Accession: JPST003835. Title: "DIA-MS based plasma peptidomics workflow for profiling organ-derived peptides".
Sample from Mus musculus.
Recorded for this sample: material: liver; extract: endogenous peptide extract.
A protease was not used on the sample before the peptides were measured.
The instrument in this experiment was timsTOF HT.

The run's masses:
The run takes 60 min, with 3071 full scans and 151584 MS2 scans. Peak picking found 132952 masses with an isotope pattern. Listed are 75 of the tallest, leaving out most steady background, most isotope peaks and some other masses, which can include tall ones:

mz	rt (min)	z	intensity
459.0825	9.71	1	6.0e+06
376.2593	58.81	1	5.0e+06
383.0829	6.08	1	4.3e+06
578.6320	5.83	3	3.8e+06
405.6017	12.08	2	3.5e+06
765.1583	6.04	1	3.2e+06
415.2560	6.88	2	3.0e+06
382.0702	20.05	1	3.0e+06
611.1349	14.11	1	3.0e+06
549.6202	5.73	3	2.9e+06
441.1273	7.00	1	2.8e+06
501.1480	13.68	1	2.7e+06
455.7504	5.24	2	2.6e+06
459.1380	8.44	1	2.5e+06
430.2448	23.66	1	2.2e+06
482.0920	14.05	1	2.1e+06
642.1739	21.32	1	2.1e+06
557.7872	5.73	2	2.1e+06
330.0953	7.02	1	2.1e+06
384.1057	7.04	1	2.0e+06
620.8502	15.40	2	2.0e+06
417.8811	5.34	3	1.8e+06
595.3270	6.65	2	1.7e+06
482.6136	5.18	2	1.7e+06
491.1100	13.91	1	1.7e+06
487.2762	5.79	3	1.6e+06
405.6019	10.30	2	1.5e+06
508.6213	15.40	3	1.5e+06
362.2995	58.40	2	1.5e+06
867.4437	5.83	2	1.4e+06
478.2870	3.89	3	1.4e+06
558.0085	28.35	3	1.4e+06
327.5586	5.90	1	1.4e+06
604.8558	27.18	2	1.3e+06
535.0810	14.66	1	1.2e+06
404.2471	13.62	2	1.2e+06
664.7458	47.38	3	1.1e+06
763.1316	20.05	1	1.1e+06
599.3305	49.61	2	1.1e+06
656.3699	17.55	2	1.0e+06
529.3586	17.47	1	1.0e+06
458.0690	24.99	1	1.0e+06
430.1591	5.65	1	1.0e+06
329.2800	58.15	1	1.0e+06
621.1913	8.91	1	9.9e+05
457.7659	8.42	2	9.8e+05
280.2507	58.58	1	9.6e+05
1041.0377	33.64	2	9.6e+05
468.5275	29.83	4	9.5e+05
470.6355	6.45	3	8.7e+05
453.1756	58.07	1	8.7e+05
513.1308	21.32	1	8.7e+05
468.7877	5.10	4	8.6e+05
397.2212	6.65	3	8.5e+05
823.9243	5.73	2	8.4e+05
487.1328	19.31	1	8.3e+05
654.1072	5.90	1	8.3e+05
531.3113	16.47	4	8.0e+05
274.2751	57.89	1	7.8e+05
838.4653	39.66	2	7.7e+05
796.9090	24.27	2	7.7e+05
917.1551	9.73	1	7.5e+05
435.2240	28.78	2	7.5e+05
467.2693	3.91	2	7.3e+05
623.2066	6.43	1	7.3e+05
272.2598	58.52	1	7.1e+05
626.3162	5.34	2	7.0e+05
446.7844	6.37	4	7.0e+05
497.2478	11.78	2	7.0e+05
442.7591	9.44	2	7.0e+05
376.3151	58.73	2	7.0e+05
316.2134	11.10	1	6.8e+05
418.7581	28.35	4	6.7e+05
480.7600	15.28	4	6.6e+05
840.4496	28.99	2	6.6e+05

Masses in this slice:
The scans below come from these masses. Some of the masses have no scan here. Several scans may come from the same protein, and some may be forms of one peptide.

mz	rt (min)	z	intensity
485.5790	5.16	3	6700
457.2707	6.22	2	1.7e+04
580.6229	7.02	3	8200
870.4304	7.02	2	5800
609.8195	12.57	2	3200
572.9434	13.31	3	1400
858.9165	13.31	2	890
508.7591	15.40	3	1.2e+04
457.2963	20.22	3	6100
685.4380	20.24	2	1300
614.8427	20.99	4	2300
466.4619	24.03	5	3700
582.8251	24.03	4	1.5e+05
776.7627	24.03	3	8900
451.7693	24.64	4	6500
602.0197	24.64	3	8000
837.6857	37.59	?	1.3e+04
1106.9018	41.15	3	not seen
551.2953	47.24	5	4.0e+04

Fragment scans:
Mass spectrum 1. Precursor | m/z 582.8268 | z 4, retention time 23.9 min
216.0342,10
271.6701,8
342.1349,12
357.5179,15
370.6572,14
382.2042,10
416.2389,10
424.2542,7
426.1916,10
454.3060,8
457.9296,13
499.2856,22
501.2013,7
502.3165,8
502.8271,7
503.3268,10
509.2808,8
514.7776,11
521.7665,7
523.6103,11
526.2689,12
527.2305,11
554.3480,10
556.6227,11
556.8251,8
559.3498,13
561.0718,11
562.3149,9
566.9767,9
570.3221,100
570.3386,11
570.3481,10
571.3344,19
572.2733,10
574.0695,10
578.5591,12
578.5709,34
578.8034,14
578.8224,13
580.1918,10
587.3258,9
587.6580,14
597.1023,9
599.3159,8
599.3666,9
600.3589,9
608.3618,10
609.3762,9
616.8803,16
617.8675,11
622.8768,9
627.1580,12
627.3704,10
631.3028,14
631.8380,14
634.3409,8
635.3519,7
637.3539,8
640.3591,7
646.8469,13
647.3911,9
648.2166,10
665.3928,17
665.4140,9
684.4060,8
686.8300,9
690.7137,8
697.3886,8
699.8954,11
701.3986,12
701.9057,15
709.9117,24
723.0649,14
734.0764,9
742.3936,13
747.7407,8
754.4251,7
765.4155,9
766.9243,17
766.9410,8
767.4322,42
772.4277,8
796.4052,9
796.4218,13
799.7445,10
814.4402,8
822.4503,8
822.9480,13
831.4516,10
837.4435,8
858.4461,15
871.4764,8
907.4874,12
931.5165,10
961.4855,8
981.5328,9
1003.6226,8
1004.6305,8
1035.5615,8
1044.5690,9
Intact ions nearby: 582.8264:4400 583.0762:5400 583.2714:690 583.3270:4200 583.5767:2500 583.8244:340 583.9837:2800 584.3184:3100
Rank 1: AGLKEAPENWQTPKIYLKNK (0.90)
Protein: Small ribosomal subunit protein mS38 (Aurkaip1, Q9DCJ7)
Fragment ions:
499.2856  b5
502.3165  y8++
570.3221  b6
578.5709  precursor-NH3++++
578.8224  precursor-NH3++++ isotope
608.3618  y10-NH3++
616.8803  y10++
665.3928  y5
701.3986  y11-NH3++
701.9057  y11-NH3++ isotope
709.9117  y11++
734.0764  y18+++
766.9410  y12++
796.4218  b8
822.4503  y13-H2O++
822.9480  y13-NH3++
831.4516  y13++
871.4764  y14-NH3++
1003.6226  y8
1004.6305  y8 isotope
1035.5615  y17-NH3++

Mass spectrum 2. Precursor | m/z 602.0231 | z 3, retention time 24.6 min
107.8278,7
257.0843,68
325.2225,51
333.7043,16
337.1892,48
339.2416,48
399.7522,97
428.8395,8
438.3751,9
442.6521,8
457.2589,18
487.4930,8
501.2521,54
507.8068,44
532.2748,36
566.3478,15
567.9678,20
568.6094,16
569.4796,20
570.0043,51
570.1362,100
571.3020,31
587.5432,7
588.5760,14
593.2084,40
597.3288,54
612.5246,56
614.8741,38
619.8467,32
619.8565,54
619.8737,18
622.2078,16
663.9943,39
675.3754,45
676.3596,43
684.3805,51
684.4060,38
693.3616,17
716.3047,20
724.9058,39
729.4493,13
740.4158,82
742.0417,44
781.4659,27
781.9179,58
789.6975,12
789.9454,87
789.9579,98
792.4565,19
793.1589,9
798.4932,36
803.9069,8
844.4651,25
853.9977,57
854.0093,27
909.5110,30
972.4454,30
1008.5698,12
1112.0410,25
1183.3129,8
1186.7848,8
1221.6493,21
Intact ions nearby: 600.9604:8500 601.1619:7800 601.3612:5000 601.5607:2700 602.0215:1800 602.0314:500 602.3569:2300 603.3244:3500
Rank 1: PKVIQPEVDTPLGRVR (0.90)
Protein: Carboxylesterase 3B (Ces3b, Q8VCU1)
Fragment ions:
325.2225  b3
399.7522  y7++
457.2589  y8++
619.8467  y11++
740.4158  y13++
781.4659  y7-NH3
789.9579  y14++
792.4565  b7
798.4932  y7
853.9977  y15++
1221.6493  y11-NH3

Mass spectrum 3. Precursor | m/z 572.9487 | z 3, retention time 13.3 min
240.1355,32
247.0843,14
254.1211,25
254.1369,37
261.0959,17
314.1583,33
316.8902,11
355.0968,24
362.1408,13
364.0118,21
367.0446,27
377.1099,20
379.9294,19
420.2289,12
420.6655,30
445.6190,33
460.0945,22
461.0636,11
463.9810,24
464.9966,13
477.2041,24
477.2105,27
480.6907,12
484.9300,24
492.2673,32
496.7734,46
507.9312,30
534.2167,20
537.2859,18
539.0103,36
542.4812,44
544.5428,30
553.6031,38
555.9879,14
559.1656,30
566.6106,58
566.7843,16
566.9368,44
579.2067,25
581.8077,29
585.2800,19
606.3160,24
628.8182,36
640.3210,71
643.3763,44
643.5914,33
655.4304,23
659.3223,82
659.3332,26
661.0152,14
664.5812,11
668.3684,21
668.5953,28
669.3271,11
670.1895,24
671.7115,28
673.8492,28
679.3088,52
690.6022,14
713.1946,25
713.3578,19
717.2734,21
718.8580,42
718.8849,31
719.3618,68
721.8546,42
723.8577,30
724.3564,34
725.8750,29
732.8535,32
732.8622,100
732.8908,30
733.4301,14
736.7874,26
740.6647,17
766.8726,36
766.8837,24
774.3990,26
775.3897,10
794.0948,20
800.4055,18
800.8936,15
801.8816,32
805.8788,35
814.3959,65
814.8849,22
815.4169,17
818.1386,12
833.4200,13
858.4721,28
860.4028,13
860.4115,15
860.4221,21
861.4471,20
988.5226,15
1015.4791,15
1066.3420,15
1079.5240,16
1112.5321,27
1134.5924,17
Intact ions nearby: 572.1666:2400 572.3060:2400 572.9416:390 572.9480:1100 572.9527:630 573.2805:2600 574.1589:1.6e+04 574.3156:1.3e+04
Rank 1: GGAYQKPTKQEEFYA (0.99)
Protein: Syndecan-1 (Sdc1, P18828)
Fragment ions:
477.2105  b5
566.9368  precursor-H2O+++
659.3223  b12++
723.8577  b13-H2O++
724.3564  b13-NH3++
732.8622  b13++
805.8788  b14-NH3++
814.3959  b14++
1015.4791  y8
1112.5321  y9

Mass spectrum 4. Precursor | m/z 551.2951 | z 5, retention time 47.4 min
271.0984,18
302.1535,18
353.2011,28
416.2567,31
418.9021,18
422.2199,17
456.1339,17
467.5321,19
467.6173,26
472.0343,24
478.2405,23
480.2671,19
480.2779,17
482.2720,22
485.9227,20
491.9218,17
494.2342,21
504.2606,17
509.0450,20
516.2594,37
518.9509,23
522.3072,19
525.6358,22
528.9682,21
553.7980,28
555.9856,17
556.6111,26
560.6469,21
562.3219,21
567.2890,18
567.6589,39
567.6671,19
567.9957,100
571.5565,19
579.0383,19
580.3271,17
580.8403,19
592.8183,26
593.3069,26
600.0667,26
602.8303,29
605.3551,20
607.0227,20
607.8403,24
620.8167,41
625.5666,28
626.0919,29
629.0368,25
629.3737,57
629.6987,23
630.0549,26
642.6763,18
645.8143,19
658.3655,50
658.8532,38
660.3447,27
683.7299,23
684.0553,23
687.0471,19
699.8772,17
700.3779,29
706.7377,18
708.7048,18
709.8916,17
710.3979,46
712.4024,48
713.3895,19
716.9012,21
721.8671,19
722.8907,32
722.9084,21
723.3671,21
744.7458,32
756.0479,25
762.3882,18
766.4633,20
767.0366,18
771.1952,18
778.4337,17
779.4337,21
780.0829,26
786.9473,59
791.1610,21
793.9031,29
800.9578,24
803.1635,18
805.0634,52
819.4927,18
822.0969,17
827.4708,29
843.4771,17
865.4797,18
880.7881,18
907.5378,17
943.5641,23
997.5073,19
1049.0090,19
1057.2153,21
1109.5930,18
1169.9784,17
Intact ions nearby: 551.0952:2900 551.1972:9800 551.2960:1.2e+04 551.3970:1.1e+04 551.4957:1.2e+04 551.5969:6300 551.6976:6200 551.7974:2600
Rank 1: no peptide assigned

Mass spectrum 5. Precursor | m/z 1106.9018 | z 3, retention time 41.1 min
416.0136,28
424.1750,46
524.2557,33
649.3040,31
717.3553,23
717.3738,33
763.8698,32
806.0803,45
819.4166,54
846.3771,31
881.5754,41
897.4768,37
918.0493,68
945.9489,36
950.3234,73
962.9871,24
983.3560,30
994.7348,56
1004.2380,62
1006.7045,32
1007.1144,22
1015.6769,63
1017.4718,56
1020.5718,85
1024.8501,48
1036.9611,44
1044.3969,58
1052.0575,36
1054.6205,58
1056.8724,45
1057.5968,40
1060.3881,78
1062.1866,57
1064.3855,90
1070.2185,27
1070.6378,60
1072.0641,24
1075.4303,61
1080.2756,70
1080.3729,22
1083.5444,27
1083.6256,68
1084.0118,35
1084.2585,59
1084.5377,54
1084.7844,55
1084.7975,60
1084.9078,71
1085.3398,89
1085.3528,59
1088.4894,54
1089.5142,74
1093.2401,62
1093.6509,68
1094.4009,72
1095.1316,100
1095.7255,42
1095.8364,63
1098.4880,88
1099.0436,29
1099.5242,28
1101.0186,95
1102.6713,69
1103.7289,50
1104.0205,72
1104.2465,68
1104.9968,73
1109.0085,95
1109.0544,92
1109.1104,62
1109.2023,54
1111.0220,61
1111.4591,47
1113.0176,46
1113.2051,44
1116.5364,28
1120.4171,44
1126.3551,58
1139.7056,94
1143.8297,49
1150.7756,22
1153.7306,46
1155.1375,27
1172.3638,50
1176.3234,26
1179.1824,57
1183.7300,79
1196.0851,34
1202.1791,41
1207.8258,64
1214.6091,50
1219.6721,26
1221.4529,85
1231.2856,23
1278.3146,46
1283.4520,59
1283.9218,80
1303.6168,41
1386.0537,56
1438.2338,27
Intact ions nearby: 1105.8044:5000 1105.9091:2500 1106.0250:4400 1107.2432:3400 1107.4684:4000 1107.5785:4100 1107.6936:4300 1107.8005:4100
Rank 1: no reliable match

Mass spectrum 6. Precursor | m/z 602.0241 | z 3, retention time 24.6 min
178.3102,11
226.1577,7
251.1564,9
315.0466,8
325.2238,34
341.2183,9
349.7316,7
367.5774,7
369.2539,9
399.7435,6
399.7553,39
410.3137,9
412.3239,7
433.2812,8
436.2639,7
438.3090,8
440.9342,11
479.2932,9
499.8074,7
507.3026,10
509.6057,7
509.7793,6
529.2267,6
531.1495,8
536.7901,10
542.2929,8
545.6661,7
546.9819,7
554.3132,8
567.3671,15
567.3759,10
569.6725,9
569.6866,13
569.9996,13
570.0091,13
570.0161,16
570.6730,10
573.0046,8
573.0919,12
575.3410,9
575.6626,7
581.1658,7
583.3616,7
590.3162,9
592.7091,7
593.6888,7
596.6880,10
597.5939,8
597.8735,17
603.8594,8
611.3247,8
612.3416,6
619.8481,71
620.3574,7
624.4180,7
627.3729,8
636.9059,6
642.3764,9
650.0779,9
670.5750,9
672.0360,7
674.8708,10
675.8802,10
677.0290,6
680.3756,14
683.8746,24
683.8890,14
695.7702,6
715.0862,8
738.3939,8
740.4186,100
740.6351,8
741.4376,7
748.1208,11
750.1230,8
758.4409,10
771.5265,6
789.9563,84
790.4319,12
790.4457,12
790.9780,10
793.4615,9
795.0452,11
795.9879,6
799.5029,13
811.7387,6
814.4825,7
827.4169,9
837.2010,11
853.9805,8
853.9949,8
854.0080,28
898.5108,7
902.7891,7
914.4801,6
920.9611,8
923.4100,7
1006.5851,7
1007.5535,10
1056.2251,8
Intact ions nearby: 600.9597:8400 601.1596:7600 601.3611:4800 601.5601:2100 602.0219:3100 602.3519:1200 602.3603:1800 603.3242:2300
The same precursor as scan 2 and at about the same time. The peaks in common include that scan's b3, y7++, y11++, y13++, y14++ and y15++.
Rank 1: PKVIQPEVDTPLGRVR (0.90)
Protein: Carboxylesterase 3B (Ces3b, Q8VCU1)
Fragment ions:
226.1577  b2
325.2238  b3
341.2183  internal VIQ
399.7553  y7++
410.3137  a4
438.3090  b4
554.3132  b10++
569.6725  y15+++
570.0091  y15+++ isotope
583.3616  y5-NH3
611.3247  y11-NH3++
619.8481  y11++
674.8708  y12-H2O++
683.8746  y12++
740.4186  y13++
789.9563  y14++
853.9949  y15++

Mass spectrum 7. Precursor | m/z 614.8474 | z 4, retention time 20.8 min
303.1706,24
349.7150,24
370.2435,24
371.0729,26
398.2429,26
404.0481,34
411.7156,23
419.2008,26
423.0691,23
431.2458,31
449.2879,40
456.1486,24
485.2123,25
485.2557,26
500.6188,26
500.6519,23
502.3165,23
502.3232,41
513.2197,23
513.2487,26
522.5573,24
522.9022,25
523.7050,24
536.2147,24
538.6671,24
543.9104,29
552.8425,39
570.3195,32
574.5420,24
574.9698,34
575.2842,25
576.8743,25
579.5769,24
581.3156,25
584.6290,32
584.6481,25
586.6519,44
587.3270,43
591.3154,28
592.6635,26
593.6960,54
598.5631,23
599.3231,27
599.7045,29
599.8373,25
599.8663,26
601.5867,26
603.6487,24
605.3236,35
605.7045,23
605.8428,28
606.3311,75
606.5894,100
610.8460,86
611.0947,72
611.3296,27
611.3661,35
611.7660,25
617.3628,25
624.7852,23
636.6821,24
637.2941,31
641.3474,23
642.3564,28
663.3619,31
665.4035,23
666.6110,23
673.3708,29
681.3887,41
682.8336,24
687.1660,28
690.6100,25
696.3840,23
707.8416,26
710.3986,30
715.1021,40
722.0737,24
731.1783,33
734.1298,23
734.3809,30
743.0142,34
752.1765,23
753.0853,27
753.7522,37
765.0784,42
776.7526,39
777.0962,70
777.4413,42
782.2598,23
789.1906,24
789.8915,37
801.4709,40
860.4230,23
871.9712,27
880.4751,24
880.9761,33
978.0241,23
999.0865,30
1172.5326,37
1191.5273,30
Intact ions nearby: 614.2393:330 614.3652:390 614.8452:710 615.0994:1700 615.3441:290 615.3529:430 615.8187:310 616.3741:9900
Relative to scan 1, the neutral mass is about 128.08 Da heavier. Recurring here: that scan's y5 and y8++. Moved by the same mass, divided by the ion's charge: that scan's y18+++ to 776.7526 (y20+++ here).
Rank 1: KAGLKEAPENWQTPKIYLKNK (0.90)
Protein: Small ribosomal subunit protein mS38 (Aurkaip1, Q9DCJ7)
Fragment ions:
349.7150  b7++
370.2435  b4
398.2429  b8++
485.2557  b13+++
502.3165  y8++
552.8425  y9++
665.4035  y5
681.3887  b7-NH3
696.3840  y17+++
753.0853  y19+++
776.7526  y20+++
978.0241  b17++

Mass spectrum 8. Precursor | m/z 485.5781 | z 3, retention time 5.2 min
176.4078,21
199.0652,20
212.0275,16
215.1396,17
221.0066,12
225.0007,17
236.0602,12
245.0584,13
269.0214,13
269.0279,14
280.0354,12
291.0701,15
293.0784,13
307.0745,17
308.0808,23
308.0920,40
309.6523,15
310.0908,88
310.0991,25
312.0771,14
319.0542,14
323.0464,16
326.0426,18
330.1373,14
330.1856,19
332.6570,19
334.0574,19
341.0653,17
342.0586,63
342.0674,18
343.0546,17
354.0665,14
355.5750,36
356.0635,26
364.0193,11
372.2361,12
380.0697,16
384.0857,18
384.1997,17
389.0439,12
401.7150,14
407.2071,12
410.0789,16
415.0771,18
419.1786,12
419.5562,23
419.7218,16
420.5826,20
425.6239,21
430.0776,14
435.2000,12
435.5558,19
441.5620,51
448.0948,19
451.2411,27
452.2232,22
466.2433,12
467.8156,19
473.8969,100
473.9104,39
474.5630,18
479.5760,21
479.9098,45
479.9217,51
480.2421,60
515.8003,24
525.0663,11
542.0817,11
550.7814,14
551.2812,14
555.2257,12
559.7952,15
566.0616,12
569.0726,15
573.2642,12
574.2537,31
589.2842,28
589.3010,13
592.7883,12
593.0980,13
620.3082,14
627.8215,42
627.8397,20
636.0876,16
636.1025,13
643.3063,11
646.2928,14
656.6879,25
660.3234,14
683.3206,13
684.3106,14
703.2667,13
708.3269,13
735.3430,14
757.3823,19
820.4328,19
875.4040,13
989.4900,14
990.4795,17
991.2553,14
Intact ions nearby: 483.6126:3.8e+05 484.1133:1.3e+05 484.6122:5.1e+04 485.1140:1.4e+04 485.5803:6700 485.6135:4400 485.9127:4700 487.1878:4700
Rank 1: EAHKSEIAHRYN (0.90)
Protein: Albumin (Alb, P07724)
Fragment ions:
332.6570  b6-H2O++
435.2000  y3-NH3
452.2232  y3
466.2433  b4
479.5760  precursor-H2O+++
479.9098  precursor-NH3+++
480.2421  precursor-NH3+++ isotope
550.7814  y9-NH3++
551.2812  y9-NH3++ isotope
589.2842  y4
627.8215  y10++
643.3063  y5-NH3
660.3234  y5
989.4900  y8

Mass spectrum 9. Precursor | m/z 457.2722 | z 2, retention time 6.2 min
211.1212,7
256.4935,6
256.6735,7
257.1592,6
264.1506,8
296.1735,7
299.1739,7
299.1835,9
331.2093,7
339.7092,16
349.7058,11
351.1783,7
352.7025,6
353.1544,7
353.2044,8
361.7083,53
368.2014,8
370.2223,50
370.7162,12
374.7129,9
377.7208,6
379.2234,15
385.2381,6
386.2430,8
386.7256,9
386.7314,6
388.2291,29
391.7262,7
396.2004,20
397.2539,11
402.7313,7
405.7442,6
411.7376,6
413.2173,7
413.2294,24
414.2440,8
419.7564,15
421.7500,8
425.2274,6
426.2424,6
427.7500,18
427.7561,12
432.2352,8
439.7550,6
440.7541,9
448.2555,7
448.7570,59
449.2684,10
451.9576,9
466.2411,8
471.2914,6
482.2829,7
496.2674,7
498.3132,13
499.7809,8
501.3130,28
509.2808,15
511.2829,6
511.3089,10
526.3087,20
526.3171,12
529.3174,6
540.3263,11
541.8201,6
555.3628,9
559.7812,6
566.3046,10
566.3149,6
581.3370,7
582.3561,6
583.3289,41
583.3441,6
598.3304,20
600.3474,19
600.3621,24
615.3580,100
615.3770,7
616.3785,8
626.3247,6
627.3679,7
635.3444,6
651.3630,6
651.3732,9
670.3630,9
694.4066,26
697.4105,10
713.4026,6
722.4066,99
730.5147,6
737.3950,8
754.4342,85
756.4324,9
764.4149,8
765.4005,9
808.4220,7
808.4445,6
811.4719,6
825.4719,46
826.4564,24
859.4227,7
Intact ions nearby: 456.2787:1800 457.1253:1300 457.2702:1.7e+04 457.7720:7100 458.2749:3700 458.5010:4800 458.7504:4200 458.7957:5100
Rank 1: AARNLGRVG (0.99)
Protein: Albumin (Alb, P07724)
Fragment ions:
299.1835  b3
331.2093  y3
361.7083  b7-NH3++
370.2223  b7++
377.7208  y7-NH3++
388.2291  y4
396.2004  b4-NH3
413.2294  b4
419.7564  b8++
421.7500  y8++
448.7570  precursor-NH3++
498.3132  a5
501.3130  y5
509.2808  b5-NH3
526.3087  b5
566.3046  b6-NH3
583.3289  b6
598.3304  y6-NH3
615.3580  y6
722.4066  b7-NH3
754.4342  y7-NH3
825.4719  y8-NH3

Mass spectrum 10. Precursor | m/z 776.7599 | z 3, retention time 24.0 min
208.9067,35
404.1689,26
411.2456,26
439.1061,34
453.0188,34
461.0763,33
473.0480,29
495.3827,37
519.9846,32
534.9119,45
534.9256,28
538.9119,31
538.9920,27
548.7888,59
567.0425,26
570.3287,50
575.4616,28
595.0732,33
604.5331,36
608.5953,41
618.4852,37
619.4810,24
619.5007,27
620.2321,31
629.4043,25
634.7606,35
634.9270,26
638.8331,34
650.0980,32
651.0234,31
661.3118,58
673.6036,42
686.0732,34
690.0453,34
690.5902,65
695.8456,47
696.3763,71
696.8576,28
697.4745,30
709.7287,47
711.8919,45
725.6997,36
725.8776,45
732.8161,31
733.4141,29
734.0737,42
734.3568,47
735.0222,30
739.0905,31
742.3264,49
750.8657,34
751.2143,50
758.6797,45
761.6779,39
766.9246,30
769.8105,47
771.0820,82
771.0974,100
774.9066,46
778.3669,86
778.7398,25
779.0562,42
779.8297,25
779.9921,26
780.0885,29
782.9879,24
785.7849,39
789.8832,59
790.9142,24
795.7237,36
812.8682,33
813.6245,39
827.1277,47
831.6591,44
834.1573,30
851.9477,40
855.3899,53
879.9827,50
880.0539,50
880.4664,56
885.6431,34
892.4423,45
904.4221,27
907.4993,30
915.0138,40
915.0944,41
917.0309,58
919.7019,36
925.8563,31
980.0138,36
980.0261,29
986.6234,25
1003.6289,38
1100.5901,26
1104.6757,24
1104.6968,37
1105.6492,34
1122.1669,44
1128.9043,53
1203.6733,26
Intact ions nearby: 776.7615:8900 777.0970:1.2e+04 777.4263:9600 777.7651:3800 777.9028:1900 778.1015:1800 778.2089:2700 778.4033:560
Same neutral mass as scan 1, in a different charge state and at about the same time. Shared peaks include that scan's b6, y8, y12++ and y18+++.
Rank 1: AGLKEAPENWQTPKIYLKNK (0.90)
Protein: Small ribosomal subunit protein mS38 (Aurkaip1, Q9DCJ7)
Fragment ions:
570.3287  b6
696.3763  y17+++
734.0737  y18+++
766.9246  y12++
771.0820  precursor-NH3+++
879.9827  y14++
892.4423  b9-H2O
980.0261  y16++
1003.6289  y8
1100.5901  y18++
1104.6757  y9

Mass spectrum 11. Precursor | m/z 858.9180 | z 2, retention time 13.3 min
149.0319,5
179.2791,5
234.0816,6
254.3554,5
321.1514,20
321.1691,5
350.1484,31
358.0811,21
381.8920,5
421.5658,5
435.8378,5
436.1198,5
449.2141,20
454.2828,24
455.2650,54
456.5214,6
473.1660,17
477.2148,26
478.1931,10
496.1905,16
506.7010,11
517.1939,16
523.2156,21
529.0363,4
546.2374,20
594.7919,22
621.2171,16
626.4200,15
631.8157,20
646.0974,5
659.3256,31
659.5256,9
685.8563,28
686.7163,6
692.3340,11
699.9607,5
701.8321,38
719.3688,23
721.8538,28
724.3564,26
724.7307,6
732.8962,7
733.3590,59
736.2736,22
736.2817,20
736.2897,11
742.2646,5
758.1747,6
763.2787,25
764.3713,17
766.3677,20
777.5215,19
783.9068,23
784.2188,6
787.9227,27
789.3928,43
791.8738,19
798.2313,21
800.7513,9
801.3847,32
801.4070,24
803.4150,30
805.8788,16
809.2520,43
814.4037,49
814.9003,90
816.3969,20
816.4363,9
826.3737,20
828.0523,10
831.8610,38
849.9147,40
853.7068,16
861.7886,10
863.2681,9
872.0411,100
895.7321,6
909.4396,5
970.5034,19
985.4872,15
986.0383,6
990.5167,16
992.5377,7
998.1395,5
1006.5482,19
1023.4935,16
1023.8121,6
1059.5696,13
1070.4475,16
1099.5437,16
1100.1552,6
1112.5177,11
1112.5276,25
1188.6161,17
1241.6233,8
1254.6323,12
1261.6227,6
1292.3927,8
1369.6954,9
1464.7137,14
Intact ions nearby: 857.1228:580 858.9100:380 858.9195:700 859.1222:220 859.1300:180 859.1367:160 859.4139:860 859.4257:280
Same neutral mass as scan 3, in a different charge state and at about the same time. The peaks in common include scan 3's b5, b12++, b14++ and y9.
Rank 1: GGAYQKPTKQEEFYA (0.98)
Protein: Syndecan-1 (Sdc1, P18828)
Fragment ions:
449.2141  y7-NH3++
477.2148  b5
659.3256  b12++
724.3564  b13-NH3++
766.3677  y12++
803.4150  b8
805.8788  b14-NH3++
814.4037  b14++
814.9003  b14++ isotope
849.9147  precursor-H2O++
1059.5696  b10
1112.5276  y9
1188.6161  b11
1464.7137  b13

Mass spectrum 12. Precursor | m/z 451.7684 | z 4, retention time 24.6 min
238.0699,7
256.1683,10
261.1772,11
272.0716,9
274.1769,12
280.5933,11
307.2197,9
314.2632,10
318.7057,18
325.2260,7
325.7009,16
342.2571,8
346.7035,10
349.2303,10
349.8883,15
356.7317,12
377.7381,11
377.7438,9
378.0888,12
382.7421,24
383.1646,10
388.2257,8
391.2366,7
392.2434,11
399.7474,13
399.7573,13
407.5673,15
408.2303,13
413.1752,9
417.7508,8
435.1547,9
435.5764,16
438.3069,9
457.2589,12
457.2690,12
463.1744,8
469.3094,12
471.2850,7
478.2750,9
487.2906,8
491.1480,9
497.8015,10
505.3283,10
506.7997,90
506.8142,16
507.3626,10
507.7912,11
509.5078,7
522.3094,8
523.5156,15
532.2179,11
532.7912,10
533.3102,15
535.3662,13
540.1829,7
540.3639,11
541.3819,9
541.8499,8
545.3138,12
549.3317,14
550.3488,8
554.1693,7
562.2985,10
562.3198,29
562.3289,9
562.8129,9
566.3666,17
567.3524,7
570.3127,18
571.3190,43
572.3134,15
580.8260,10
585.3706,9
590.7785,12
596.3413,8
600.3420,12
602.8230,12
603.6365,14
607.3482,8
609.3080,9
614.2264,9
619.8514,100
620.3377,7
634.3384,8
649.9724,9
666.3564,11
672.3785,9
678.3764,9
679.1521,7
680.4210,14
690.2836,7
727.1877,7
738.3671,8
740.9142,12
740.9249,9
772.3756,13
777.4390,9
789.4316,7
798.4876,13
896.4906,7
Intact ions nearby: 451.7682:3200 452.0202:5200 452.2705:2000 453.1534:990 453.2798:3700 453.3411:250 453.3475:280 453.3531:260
The same neutral mass as scan 2, in a different charge state and at about the same time. Recurring here: scan 2's b3, y7, y7++, y8++ and y11++.
Rank 1: PKVIQPEVDTPLGRVR (0.99)
Protein: Carboxylesterase 3B (Ces3b, Q8VCU1)
Fragment ions:
325.2260  b3
349.2303  y6++
388.2257  b7-NH3++
391.2366  y7-NH3++
399.7474  y7++
438.3069  b4
457.2690  y8++
497.8015  y9-H2O++
506.7997  y9++
549.3317  b5-NH3
562.3198  y10-H2O++
562.8129  y10-NH3++
566.3666  b5
571.3190  y10++
602.8230  b11++
619.8514  y11++
680.4210  y6-NH3
798.4876  y7
896.4906  y8-NH3

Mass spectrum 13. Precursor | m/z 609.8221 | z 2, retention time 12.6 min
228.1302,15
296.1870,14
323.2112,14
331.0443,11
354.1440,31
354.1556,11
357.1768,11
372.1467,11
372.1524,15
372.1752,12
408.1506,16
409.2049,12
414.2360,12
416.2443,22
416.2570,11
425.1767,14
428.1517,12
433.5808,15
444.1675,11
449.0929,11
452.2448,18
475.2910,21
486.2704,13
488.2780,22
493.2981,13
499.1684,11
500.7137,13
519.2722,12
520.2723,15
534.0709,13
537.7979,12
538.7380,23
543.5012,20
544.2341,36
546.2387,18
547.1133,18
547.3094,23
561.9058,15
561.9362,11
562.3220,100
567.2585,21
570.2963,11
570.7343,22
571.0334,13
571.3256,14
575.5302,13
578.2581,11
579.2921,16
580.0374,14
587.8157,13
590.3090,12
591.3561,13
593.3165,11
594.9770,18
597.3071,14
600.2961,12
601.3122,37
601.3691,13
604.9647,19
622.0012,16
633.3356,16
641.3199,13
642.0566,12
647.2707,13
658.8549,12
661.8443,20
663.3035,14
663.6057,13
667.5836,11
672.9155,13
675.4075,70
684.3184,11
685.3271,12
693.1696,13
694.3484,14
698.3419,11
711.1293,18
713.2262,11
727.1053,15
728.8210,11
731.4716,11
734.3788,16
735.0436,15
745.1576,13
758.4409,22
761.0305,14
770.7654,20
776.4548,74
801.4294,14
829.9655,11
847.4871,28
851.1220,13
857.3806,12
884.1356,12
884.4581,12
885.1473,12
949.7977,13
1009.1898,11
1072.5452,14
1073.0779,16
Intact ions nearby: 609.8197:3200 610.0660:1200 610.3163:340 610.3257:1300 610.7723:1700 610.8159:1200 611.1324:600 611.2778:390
Rank 1: ENQATISSKLQ (0.99)
Protein: Albumin (Alb, P07724)
Fragment ions:
354.1440  b3-H2O
372.1524  b3
414.2360  internal QATI
425.1767  b4-H2O
475.2910  y4
488.2780  y9++
544.2341  b5
562.3220  y5
601.3122  precursor-NH3++
675.4075  y6
758.4409  y7-H2O
776.4548  y7
847.4871  y8

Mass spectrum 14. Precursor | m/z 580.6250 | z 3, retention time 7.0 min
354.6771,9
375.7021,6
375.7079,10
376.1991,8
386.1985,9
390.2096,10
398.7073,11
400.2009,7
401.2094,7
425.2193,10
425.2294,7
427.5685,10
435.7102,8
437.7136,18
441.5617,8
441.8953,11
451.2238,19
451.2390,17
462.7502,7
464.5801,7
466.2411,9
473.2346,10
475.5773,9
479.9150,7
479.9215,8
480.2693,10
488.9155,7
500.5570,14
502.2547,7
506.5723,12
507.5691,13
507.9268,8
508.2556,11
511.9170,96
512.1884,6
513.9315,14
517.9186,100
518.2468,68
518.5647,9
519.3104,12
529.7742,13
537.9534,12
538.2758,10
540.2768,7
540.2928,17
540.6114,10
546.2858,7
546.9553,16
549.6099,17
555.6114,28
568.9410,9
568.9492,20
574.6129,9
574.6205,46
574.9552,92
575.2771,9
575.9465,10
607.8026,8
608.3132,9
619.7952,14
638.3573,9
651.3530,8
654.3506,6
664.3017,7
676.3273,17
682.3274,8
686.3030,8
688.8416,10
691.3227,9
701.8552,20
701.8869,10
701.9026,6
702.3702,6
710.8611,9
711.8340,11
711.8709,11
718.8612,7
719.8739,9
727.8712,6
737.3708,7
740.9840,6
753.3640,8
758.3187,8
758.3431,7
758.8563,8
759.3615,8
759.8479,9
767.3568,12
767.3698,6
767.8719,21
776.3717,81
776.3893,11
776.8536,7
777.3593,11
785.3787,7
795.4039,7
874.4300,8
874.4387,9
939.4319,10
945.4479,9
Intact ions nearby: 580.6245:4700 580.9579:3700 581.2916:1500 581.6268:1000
Relative to scan 8, this peptide measures about 285.14 Da heavier. Shared peaks include scan 8's b4. Moved by the same mass: scan 8's y3 to 737.3708 (y6 here), y4 to 874.4300 (y7 here), y5 to 945.4479 (y8 here).
Rank 1: EAHKSEIAHRYNDLG (0.99)
Protein: Albumin (Alb, P07724)
Fragment ions:
425.2193  b8-NH3++
437.7136  y7++
466.2411  b4
473.2346  y8++
502.2547  b9++
513.9315  y13+++
529.7742  y9++
574.6129  precursor-H2O+++
574.9552  precursor-NH3+++
664.3017  b6-H2O
682.3274  b6
701.8552  y12++
718.8612  b12++
737.3708  y6
767.3698  b13-H2O++
767.8719  b13-NH3++
776.3717  b13++
795.4039  b7
874.4300  y7
945.4479  y8

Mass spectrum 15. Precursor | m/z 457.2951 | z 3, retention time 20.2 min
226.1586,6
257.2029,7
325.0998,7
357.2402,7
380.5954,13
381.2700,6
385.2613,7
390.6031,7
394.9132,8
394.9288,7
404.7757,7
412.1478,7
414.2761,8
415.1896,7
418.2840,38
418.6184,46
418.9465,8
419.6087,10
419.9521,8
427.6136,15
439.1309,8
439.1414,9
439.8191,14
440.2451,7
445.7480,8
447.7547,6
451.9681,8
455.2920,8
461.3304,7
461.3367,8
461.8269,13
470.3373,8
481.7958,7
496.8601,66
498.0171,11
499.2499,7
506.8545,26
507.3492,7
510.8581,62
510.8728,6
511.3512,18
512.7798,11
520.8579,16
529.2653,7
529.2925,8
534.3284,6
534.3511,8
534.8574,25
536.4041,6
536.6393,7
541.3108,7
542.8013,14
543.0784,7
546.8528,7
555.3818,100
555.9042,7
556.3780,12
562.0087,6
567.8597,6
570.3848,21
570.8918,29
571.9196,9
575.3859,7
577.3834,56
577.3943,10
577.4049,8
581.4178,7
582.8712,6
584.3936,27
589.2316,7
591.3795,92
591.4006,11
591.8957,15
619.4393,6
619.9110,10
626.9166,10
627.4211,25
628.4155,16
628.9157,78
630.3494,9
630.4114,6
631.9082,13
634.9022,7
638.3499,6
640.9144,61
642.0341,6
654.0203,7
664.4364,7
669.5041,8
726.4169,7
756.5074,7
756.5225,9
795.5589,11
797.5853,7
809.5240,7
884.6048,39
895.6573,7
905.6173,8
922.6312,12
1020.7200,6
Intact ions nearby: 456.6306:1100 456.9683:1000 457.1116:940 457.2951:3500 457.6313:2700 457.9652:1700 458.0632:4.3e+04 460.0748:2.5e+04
Rank 1: (+42.01)-AFPKKKLRGLVA (0.99)
Protein: N-acetylneuraminate lyase (Npl, Q9DCJ9)
Fragment ions:
506.8545  y9++
555.3818  y10++
582.8712  b10-NH3++
591.3795  b10++
628.4155  y6
628.9157  y11++
631.9082  b11-H2O++
640.9144  b11++
756.5074  y7
884.6048  y8

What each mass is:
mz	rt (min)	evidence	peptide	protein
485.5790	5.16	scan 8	EAHKSEIAHRYN	Alb
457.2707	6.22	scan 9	AARNLGRVG	Alb
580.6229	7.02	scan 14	EAHKSEIAHRYNDLG	Alb
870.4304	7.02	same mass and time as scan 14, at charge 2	EAHKSEIAHRYNDLG	Alb
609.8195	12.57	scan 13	ENQATISSKLQ	Alb
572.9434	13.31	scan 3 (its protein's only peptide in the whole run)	GGAYQKPTKQEEFYA	Sdc1 (rests on one peptide)
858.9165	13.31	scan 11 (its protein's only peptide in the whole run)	GGAYQKPTKQEEFYA	Sdc1 (rests on one peptide)
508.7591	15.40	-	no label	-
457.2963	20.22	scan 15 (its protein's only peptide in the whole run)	(+42.01)-AFPKKKLRGLVA	Npl (rests on one peptide)
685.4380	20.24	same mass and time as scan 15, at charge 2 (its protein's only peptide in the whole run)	(+42.01)-AFPKKKLRGLVA	Npl (rests on one peptide)
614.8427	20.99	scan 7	KAGLKEAPENWQTPKIYLKNK	Aurkaip1
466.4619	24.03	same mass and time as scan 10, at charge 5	AGLKEAPENWQTPKIYLKNK	Aurkaip1
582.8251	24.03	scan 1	AGLKEAPENWQTPKIYLKNK	Aurkaip1
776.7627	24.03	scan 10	AGLKEAPENWQTPKIYLKNK	Aurkaip1
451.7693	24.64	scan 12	PKVIQPEVDTPLGRVR	Ces3b
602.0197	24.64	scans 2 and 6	PKVIQPEVDTPLGRVR	Ces3b
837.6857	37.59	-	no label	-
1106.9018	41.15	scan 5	no label	-
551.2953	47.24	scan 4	no label	-

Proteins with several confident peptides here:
- Scans 1, 7 and 10: 2 peptides of Small ribosomal subunit protein mS38 (Aurkaip1, Q9DCJ7). These scans cover residues 180-200 of its 200 residues.
- Scans 8, 9, 13 and 14: 4 peptides of Albumin (Alb, P07724). These scans cover residues 25-39, 290-300 and 450-458 of its 608 residues.